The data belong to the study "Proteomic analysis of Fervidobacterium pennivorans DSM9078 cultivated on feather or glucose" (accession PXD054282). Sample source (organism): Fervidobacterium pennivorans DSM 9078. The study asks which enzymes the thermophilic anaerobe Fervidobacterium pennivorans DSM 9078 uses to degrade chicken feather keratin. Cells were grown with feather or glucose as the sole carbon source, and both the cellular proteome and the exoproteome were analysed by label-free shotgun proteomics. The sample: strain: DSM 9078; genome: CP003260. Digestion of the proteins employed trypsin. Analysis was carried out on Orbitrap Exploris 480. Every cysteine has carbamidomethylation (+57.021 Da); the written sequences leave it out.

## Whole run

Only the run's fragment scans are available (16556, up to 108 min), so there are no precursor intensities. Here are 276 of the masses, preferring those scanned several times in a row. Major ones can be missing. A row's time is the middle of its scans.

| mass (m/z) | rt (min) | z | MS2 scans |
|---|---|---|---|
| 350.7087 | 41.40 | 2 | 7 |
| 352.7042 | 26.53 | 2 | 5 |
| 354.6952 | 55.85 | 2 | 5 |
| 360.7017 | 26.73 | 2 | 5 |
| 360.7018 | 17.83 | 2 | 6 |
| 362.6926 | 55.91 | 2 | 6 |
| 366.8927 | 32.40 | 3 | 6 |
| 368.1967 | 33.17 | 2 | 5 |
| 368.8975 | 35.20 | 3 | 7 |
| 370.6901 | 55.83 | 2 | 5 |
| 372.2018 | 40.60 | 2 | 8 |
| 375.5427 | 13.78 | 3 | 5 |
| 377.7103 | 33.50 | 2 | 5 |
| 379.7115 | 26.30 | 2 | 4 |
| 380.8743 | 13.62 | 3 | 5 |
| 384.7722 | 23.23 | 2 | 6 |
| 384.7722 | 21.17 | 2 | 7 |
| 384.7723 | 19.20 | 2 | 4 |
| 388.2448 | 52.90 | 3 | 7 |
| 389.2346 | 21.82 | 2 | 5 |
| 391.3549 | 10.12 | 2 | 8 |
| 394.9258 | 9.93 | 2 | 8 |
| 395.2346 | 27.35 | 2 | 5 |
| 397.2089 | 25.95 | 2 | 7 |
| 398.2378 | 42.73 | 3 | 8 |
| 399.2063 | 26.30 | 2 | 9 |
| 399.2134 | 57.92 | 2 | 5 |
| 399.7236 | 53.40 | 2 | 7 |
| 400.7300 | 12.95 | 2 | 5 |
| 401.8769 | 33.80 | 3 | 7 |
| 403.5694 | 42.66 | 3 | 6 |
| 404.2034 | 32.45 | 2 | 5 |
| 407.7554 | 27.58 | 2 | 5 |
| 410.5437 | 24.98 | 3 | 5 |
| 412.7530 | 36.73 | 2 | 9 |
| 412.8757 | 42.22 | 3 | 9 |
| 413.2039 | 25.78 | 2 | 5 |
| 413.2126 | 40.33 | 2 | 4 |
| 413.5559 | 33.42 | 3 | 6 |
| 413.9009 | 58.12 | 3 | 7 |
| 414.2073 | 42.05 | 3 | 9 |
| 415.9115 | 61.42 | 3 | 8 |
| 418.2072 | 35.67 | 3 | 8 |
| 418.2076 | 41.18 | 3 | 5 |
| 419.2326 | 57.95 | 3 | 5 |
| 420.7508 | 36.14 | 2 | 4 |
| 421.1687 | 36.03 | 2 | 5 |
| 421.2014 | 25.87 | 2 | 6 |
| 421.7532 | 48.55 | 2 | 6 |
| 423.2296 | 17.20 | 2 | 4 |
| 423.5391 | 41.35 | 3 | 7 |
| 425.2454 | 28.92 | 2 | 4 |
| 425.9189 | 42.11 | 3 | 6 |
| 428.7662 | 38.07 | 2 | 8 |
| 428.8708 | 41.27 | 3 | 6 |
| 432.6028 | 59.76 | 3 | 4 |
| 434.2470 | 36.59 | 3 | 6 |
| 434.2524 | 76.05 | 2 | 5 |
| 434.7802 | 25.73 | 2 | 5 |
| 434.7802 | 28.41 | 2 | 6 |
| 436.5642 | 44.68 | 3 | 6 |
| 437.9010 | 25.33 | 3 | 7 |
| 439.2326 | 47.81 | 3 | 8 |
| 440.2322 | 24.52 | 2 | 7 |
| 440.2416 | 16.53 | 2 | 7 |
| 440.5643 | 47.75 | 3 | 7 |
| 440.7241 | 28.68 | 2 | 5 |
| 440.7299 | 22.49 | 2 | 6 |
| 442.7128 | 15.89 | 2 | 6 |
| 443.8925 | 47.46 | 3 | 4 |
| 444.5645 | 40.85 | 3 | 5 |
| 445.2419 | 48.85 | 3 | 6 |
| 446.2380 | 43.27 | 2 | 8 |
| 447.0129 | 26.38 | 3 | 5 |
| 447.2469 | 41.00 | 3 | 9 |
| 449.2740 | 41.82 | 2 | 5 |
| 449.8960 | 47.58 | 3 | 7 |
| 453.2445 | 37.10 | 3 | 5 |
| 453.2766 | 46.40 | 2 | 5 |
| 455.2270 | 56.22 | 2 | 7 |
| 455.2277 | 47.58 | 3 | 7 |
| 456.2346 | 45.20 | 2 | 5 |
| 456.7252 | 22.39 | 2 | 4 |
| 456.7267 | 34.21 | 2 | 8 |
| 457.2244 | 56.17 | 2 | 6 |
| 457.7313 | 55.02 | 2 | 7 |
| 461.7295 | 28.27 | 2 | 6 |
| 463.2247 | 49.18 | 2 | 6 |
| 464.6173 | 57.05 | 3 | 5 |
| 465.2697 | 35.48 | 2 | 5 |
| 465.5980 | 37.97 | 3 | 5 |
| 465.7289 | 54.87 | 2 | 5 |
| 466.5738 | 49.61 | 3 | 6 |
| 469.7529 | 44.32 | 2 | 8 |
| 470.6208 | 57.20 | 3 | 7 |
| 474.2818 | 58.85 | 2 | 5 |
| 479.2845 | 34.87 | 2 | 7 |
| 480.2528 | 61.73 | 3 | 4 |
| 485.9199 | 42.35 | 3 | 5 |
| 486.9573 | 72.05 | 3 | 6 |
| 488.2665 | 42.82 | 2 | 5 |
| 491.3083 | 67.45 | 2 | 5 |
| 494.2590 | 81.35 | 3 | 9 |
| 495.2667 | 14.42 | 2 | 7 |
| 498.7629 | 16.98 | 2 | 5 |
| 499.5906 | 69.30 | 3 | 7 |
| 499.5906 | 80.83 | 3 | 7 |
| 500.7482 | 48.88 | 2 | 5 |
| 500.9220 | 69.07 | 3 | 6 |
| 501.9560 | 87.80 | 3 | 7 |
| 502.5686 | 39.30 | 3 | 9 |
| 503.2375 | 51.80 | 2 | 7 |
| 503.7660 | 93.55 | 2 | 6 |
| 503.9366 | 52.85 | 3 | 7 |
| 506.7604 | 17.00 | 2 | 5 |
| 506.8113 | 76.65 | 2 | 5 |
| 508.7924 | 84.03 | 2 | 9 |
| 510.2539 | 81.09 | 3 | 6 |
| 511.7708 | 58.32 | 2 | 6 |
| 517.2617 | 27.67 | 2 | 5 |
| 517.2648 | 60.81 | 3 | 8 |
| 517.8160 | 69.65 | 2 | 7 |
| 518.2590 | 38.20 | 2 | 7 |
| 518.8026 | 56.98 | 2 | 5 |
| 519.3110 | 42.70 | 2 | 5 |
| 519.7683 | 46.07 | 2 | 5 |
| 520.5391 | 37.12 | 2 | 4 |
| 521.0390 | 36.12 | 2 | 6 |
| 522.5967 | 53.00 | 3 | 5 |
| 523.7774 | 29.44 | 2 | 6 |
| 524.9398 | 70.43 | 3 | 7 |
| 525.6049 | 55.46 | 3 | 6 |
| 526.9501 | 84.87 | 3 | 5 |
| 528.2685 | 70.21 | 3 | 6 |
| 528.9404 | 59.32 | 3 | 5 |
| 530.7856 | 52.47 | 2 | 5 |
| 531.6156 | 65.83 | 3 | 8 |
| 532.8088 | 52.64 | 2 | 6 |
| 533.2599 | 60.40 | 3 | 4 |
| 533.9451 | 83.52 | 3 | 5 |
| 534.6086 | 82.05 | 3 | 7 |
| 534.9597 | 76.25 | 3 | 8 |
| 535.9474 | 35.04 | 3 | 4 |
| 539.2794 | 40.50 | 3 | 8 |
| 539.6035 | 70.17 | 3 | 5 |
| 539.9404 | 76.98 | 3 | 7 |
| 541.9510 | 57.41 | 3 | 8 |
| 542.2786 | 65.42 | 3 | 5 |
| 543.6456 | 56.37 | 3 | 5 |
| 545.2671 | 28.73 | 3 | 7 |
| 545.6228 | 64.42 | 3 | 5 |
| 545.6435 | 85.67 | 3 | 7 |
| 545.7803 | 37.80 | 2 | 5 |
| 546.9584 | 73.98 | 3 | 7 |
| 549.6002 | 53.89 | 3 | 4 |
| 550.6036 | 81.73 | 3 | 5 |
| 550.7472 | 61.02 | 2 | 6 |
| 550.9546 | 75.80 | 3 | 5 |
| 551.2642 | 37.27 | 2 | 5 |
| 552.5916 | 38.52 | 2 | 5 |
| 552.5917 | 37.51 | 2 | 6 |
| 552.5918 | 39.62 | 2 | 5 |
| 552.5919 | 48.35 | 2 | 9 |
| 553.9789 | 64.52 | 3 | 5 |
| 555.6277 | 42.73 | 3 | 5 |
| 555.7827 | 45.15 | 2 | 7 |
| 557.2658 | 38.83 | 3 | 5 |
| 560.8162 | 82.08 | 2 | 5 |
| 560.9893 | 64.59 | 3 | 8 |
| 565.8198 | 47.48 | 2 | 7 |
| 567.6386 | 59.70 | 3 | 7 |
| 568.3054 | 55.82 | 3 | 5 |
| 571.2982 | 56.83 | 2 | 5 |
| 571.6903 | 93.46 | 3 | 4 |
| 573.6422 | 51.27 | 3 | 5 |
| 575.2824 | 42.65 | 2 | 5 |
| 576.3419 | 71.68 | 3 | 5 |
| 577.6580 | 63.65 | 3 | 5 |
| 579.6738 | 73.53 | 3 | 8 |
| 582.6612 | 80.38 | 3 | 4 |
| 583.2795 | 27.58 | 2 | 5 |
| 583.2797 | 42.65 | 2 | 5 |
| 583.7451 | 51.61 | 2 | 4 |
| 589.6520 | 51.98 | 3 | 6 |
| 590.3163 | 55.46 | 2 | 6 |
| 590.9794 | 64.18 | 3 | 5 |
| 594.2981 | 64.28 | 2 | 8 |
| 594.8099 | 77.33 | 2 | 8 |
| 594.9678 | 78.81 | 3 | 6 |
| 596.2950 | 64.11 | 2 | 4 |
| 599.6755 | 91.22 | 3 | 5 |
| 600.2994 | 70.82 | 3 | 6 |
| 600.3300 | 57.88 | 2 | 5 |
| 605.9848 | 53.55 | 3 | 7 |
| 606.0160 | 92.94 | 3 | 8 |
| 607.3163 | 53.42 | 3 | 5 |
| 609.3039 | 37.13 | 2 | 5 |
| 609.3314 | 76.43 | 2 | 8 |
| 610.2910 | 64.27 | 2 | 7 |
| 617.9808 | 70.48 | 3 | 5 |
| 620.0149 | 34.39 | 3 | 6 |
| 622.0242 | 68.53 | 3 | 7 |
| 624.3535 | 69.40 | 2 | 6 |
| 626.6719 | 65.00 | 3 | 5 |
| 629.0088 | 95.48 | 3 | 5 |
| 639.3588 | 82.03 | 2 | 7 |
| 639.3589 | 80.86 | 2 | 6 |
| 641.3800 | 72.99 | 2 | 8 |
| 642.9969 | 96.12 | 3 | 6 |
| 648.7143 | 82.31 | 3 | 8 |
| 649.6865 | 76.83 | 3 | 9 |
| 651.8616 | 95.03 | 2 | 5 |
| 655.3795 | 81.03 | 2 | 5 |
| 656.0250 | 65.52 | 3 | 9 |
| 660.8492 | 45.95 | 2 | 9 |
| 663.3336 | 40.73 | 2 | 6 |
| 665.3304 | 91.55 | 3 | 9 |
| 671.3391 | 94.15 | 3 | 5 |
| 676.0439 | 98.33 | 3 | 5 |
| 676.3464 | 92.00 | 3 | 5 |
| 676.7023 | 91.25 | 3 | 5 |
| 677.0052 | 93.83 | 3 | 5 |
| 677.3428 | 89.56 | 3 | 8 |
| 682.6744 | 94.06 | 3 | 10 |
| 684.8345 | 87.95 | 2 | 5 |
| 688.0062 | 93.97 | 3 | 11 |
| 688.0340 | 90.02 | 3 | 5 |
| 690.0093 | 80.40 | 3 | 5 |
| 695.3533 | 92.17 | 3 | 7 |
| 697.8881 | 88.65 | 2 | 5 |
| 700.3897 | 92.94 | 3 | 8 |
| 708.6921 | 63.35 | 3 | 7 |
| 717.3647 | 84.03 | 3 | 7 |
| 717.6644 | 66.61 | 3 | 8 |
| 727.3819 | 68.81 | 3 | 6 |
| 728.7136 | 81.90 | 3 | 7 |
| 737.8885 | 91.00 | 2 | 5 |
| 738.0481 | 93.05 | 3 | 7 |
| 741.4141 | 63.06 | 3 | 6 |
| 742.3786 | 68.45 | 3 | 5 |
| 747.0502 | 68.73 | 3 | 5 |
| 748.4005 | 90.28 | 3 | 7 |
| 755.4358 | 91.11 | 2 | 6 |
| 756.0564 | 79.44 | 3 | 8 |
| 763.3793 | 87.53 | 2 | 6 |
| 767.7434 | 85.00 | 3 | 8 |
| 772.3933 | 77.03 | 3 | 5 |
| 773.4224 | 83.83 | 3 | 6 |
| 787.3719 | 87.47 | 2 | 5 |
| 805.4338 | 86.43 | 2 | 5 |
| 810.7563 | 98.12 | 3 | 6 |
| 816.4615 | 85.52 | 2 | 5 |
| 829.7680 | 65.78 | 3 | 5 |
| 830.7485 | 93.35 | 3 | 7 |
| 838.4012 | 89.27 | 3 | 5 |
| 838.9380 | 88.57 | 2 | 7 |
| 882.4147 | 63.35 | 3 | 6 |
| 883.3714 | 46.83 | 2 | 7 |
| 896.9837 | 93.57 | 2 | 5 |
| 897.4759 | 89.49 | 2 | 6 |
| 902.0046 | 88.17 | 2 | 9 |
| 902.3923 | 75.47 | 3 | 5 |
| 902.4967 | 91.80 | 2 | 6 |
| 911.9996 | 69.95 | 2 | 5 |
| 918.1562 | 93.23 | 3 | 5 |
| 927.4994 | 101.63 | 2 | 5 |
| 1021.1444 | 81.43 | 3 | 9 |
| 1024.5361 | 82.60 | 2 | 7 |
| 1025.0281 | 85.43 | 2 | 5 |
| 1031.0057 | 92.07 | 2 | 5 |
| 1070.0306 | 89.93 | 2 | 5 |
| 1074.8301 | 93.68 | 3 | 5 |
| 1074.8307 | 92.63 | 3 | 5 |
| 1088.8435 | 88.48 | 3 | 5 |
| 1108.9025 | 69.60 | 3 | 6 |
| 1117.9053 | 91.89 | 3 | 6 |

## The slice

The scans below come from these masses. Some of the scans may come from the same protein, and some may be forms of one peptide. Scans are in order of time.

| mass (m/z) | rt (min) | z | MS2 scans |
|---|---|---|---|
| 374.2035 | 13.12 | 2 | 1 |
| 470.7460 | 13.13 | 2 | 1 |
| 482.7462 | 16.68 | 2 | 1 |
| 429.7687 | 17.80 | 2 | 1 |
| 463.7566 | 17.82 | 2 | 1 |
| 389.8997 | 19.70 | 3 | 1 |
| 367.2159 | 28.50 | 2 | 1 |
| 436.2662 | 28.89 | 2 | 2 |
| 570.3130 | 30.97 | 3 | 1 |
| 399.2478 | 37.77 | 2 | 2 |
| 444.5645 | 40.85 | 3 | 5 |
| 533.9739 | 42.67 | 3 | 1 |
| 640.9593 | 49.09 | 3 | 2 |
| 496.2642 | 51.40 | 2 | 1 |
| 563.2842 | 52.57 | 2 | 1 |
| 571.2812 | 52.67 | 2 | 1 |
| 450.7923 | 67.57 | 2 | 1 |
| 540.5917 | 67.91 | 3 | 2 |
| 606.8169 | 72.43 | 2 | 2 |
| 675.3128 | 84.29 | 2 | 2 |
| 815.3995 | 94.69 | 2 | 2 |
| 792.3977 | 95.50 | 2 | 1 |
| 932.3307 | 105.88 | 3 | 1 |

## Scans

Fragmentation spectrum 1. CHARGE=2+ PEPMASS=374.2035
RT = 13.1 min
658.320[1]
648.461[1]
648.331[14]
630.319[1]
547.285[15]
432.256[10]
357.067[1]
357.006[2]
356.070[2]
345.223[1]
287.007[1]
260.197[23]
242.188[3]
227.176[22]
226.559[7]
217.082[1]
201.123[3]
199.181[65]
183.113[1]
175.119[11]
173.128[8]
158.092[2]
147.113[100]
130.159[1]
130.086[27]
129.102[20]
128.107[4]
Ranking:
* VTDSAVR (firm)
Assignments:
  175.12 y1+
  345.22 y3+
  432.26 y4+
  547.29 y5+
  648.33 y6+
  201.12 b2+
  158.09 y1-NH3+
  630.32 y6-H2O+
  183.11 b2-H2O+
  173.13 a2+

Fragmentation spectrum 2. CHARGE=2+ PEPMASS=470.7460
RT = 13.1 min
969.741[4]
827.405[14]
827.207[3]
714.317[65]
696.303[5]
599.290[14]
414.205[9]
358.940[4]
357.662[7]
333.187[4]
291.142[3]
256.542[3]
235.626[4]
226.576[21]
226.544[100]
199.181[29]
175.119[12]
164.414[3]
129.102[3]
Ranking:
* IIDEHASR (firm)
Assignments:
  175.12 y1+
  333.19 y3+
  235.63 y4++
  599.29 y5+
  714.32 y6+
  357.66 y6++
  827.41 y7+
  414.21 y7++
  291.14 y5-H2O++
  696.30 y6-H2O+
  199.18 a2+

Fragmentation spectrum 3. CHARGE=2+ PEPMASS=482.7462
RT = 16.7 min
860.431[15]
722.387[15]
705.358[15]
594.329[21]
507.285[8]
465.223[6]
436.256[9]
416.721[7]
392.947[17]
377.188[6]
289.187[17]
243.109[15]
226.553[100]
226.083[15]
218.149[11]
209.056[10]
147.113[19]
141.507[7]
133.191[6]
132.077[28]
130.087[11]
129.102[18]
Ranking:
* NQQSAFAAK (firm)
Assignments:
  147.11 y1+
  218.15 y2+
  289.19 y3+
  436.26 y4+
  507.29 y5+
  594.33 y6+
  722.39 y7+
  243.11 b2+
  129.10 y1-H2O+
  130.09 y1-NH3+
  705.36 y7-NH3+
  416.72 y8-H2O++
  226.08 b2-NH3+

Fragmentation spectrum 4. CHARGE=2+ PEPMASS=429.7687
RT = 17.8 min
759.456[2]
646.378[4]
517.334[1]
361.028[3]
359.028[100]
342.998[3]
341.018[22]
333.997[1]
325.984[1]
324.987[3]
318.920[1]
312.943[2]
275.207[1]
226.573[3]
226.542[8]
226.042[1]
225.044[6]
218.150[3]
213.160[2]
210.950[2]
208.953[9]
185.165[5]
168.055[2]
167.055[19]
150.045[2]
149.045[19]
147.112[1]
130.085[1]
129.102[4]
Ranking:
* VLEEIKK (good)
Assignments:
  147.11 y1+
  275.21 y2+
  517.33 y4+
  646.38 y5+
  759.46 y6+
  213.16 b2+
  129.10 y1-H2O+
  130.09 y1-NH3+
  185.17 a2+

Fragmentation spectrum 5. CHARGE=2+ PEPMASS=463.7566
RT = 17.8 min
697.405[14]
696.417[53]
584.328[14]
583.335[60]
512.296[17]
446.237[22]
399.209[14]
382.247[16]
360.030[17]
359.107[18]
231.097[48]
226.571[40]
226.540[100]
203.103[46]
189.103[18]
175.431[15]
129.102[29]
Ranking:
* TEIALHSR (firm)
Assignments:
  399.21 y3+
  512.30 y4+
  583.34 y5+
  696.42 y6+
  231.10 b2+
  203.10 a2+

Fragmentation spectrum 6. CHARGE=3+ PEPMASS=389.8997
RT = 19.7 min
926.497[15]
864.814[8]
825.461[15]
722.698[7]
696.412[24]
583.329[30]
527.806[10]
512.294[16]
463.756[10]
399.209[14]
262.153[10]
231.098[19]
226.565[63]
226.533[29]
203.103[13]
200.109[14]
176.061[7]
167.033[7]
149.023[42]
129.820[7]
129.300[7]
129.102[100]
Against scan 5, the neutral mass is about 241.18 Da heavier. Shared peaks include scan 5's y3+, y4+, y5+ and y6+.
Ranking:
* IKTEIALHSR (firm)
Assignments:
  262.15 y2+
  399.21 y3+
  200.11 y3++
  512.29 y4+
  583.33 y5+
  696.41 y6+
  825.46 y7+
  926.50 y8+
  463.76 y8++
  527.81 y9++

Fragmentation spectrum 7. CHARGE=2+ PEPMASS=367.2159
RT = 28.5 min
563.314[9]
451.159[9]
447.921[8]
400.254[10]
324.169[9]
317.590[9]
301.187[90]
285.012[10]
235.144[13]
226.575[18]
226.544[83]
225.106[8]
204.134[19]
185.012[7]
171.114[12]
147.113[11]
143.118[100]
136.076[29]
Ranking:
* GIYVPGK (firm)
Assignments:
  147.11 y1+
  204.13 y2+
  301.19 y3+
  400.25 y4+
  563.31 y5+
  171.11 b2+
  143.12 a2+
  136.08 imm. Y

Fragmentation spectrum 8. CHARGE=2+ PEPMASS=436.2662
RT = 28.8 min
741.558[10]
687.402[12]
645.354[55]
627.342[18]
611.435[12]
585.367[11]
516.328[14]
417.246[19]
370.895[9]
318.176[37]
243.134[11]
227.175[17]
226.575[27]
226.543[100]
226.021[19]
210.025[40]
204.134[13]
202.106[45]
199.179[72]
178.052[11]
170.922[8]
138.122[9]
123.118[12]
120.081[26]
Ranking:
* IIEVVNGK (firm)
Assignments:
  204.13 y2+
  318.18 y3+
  417.25 y4+
  645.35 y6+
  227.18 b2+
  627.34 y6-H2O+
  199.18 a2+

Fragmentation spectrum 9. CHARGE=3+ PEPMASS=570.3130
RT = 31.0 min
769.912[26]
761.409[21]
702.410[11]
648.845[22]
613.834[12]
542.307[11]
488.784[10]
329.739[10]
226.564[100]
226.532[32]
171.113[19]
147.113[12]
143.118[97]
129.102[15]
Ranking:
* GIELAHEEKGTVLGQK (good)
Assignments:
  147.11 y1+
  702.41 y7+
  648.85 y12++
  769.91 y14++
  171.11 b2+
  129.10 y1-H2O+
  761.41 y14-NH3++
  143.12 a2+

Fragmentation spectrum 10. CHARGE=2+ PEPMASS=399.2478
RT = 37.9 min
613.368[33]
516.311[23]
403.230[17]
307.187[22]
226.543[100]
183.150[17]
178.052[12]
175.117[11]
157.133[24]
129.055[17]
Ranking:
* AIPIVER (good)
Assignments:
  175.12 y1+
  403.23 y3+
  516.31 y4+
  613.37 y5+
  307.19 y5++
  157.13 a2+

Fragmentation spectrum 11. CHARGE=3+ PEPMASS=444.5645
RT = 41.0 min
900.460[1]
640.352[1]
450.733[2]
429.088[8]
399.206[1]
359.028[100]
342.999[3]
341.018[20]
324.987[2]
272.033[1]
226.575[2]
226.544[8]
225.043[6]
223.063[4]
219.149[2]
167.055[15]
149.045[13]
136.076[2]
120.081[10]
Ranking:
* KVADMFGEHLGK (tentative)
Assignments:
  640.35 y6+
  120.08 imm. F

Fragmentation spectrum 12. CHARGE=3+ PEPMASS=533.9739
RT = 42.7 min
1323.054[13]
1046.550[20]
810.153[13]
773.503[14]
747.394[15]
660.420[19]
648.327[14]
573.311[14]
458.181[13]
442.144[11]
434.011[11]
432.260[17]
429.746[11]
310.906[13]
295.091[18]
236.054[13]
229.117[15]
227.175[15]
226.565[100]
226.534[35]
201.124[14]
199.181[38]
Ranking:
* IIEVVNGKVTDSAVR (good)
Assignments:
  432.26 y4+
  648.33 y6+
  747.39 y7+
  1046.55 y10+
  573.31 y11++
  227.18 b2+
  199.18 a2+

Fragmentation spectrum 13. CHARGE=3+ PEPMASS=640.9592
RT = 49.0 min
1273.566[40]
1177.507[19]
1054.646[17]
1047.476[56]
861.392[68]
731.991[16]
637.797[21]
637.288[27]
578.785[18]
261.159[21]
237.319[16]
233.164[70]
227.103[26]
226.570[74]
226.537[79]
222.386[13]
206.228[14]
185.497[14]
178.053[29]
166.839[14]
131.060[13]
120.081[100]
Ranking:
* LFDSANPEWSGNYHQR (good)
Assignments:
  861.39 y7+
  1047.48 y8+
  1273.57 y10+
  637.29 y10++
  261.16 b2+
  233.16 a2+
  227.10 PE internal
  120.08 imm. F

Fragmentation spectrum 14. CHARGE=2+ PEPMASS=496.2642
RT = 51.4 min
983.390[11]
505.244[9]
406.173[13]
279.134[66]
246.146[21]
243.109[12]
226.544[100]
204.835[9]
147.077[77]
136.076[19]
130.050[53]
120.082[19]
Ranking:
* YGGQVLQVQ (firm)
Assignments:
  147.08 y1+
  246.15 y2+
  406.17 b4+
  505.24 b5+
  130.05 y1-NH3+
  243.11 GGQ internal
  136.08 imm. Y

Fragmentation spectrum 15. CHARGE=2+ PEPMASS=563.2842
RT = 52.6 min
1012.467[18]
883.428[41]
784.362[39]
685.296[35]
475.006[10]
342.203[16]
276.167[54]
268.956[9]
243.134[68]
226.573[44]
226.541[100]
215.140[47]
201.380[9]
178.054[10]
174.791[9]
Ranking:
* IEVVYMDTR (firm)
Assignments:
  276.17 y2+
  685.30 y5+
  784.36 y6+
  883.43 y7+
  1012.47 y8+
  243.13 b2+
  342.20 b3+
  215.14 a2+

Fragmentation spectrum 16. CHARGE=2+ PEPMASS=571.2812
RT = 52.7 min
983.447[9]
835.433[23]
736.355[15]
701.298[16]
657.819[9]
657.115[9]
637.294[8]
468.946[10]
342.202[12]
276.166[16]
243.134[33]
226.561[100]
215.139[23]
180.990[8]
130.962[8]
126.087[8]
Compared with scan 15, the neutral mass is about 15.99 Da heavier. Shared peaks include scan 15's b2+, b3+ and y2+. Moved by the same mass: scan 15's y5+ to 701.30.
Ranking:
* IEVVYM[+15.9949]DTR (firm)
Assignments:
  276.17 y2+
  701.30 y5+
  243.13 b2+
  342.20 b3+
  637.29 y5-CH4SO+
  835.43 y7-CH4SO+
  215.14 a2+

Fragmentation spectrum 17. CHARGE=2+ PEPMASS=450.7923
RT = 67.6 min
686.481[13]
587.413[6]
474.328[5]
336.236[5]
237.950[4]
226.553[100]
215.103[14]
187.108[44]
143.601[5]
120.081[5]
Ranking:
* DVVILTIK (good)
Assignments:
  474.33 y4+
  587.41 y5+
  686.48 y6+
  215.10 b2+
  187.11 a2+

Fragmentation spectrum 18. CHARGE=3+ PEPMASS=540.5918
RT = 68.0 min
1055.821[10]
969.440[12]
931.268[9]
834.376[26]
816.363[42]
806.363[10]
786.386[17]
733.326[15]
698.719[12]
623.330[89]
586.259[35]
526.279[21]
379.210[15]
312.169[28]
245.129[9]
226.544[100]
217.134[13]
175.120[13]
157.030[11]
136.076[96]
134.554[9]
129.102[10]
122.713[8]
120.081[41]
Ranking:
* NREGEFTYPFFGR (firm)
Assignments:
  175.12 y1+
  379.21 y3+
  526.28 y4+
  623.33 y5+
  312.17 y5++
  786.39 y6+
  586.26 b5+
  733.33 b6+
  834.38 b7+
  816.36 b7-H2O+
  217.13 PF-CO internal
  245.13 PF internal
  120.08 imm. F
  136.08 imm. Y

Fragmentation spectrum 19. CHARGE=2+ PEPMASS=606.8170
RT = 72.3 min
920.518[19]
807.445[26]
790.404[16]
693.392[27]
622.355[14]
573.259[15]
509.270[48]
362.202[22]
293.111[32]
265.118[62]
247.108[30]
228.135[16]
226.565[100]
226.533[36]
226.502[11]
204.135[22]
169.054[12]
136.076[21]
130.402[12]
Ranking:
* EYLNAIFGTGK (firm)
Assignments:
  204.14 y2+
  362.20 y4+
  509.27 y5+
  622.36 y6+
  693.39 y7+
  920.52 y9+
  293.11 b2+
  790.40 y8-NH3+
  265.12 a2+
  228.14 LN internal
  136.08 imm. Y

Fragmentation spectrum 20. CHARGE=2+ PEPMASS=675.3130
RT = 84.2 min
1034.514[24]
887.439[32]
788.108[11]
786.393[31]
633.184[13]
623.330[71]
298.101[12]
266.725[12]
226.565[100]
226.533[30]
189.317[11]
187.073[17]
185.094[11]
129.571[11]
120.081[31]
Ranking:
* EGEFTYPFFGR (firm)
Assignments:
  623.33 y5+
  786.39 y6+
  887.44 y7+
  1034.51 y8+
  187.07 b2+
  298.10 b3-H2O+
  120.08 imm. F

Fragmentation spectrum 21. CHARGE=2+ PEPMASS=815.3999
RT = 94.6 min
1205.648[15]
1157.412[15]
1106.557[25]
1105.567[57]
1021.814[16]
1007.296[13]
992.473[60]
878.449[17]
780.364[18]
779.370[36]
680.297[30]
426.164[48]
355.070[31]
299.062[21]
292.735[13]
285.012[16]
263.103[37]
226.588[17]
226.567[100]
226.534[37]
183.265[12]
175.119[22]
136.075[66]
Ranking:
* FDYVLNVVFNEDR (firm)
Assignments:
  175.12 y1+
  680.30 y5+
  779.37 y6+
  878.45 y7+
  992.47 y8+
  1105.57 y9+
  263.10 b2+
  426.16 b3+
  136.08 imm. Y

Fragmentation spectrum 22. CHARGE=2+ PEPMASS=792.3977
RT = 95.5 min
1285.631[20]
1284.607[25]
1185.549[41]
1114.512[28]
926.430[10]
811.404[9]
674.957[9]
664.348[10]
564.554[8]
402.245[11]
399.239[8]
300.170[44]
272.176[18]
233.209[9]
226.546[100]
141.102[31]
Ranking:
* LWVASTDFFDNIR (firm)
Assignments:
  402.25 y3+
  664.35 y5+
  811.40 y6+
  926.43 y7+
  1114.51 y9+
  1185.55 y10+
  1284.61 y11+
  300.17 b2+
  399.24 b3+
  272.18 a2+

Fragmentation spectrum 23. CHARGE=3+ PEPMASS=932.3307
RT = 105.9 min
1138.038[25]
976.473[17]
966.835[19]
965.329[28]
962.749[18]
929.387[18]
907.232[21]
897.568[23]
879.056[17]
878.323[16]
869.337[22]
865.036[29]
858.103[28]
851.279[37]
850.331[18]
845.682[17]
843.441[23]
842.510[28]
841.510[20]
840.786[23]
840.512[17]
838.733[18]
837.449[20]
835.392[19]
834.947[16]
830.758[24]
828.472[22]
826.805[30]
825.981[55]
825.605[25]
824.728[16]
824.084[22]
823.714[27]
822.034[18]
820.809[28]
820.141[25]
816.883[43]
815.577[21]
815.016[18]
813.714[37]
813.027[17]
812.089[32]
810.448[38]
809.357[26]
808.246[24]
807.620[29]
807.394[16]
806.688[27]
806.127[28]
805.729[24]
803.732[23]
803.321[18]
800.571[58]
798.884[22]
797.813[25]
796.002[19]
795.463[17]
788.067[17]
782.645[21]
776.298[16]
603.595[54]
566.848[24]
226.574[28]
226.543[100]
Ranking: none found

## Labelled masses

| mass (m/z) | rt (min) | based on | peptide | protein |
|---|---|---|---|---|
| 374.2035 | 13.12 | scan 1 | VTDSAVR | CotH protein (H9UEC7) |
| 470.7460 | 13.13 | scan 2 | IIDEHASR | CotH protein (H9UEC7) |
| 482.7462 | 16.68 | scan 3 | NQQSAFAAK | Amino acid/amide ABC transporter substrate-binding protein, HAAT family (H9UDH4) |
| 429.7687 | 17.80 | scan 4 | VLEEIKK | ileS |
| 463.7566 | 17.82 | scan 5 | TEIALHSR | CotH protein (H9UEC7) |
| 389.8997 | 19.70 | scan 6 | IKTEIALHSR | CotH protein (H9UEC7) |
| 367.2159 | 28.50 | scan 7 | GIYVPGK | CotH protein (H9UEC7) |
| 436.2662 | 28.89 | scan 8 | IIEVVNGK | CotH protein (H9UEC7) |
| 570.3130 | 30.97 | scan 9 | GIELAHEEKGTVLGQK | Amino acid/amide ABC transporter substrate-binding protein, HAAT family (H9UDH4) |
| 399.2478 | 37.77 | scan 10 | AIPIVER | CotH protein (H9UEC7) |
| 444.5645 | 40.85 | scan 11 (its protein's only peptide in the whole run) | KVADMFGEHLGK (uncertain) | ogg, if the peptide is right (rests on one peptide) |
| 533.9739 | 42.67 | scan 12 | IIEVVNGKVTDSAVR | CotH protein (H9UEC7) |
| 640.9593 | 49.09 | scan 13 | LFDSANPEWSGNYHQR | CotH protein (H9UEC7) |
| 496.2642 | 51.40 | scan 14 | YGGQVLQVQ | Amino acid/amide ABC transporter substrate-binding protein, HAAT family (H9UDH4) |
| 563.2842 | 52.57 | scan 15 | IEVVYMDTR | Amino acid/amide ABC transporter substrate-binding protein, HAAT family (H9UDH4) |
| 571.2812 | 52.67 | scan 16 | IEVVYM[+15.9949]DTR | Amino acid/amide ABC transporter substrate-binding protein, HAAT family (H9UDH4) |
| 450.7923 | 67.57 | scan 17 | DVVILTIK | Amino acid/amide ABC transporter substrate-binding protein, HAAT family (H9UDH4) |
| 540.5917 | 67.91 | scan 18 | NREGEFTYPFFGR | CotH protein (H9UEC7) |
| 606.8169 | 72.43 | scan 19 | EYLNAIFGTGK | CotH protein (H9UEC7) |
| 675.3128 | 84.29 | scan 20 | EGEFTYPFFGR | CotH protein (H9UEC7) |
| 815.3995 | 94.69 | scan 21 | FDYVLNVVFNEDR | CotH protein (H9UEC7) |
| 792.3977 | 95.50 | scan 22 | LWVASTDFFDNIR | ileS |
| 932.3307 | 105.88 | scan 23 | no label | - |

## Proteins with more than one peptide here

- Scans 1, 2, 5, 6, 7, 8, 10, 12, 13, 18, 19, 20 and 21: 13 peptides of CotH protein (Ferpe_1819, H9UEC7). These scans cover residues 70-76, 106-120, 148-170, 217-229, 453-465, 469-486 and 516-526 of its 526 residues.
- Scans 3, 9, 14, 15, 16 and 17: 5 peptides of Amino acid/amide ABC transporter substrate-binding protein, HAAT family (Ferpe_1498, H9UDH4). These scans cover residues 45-69, 183-191 and 350-366 of its 373 residues.
- Scans 4 and 22: 2 peptides of Isoleucine--tRNA ligase (ileS, Q9XDB4). These scans cover residues 418-424 and 615-627 of its 912 residues.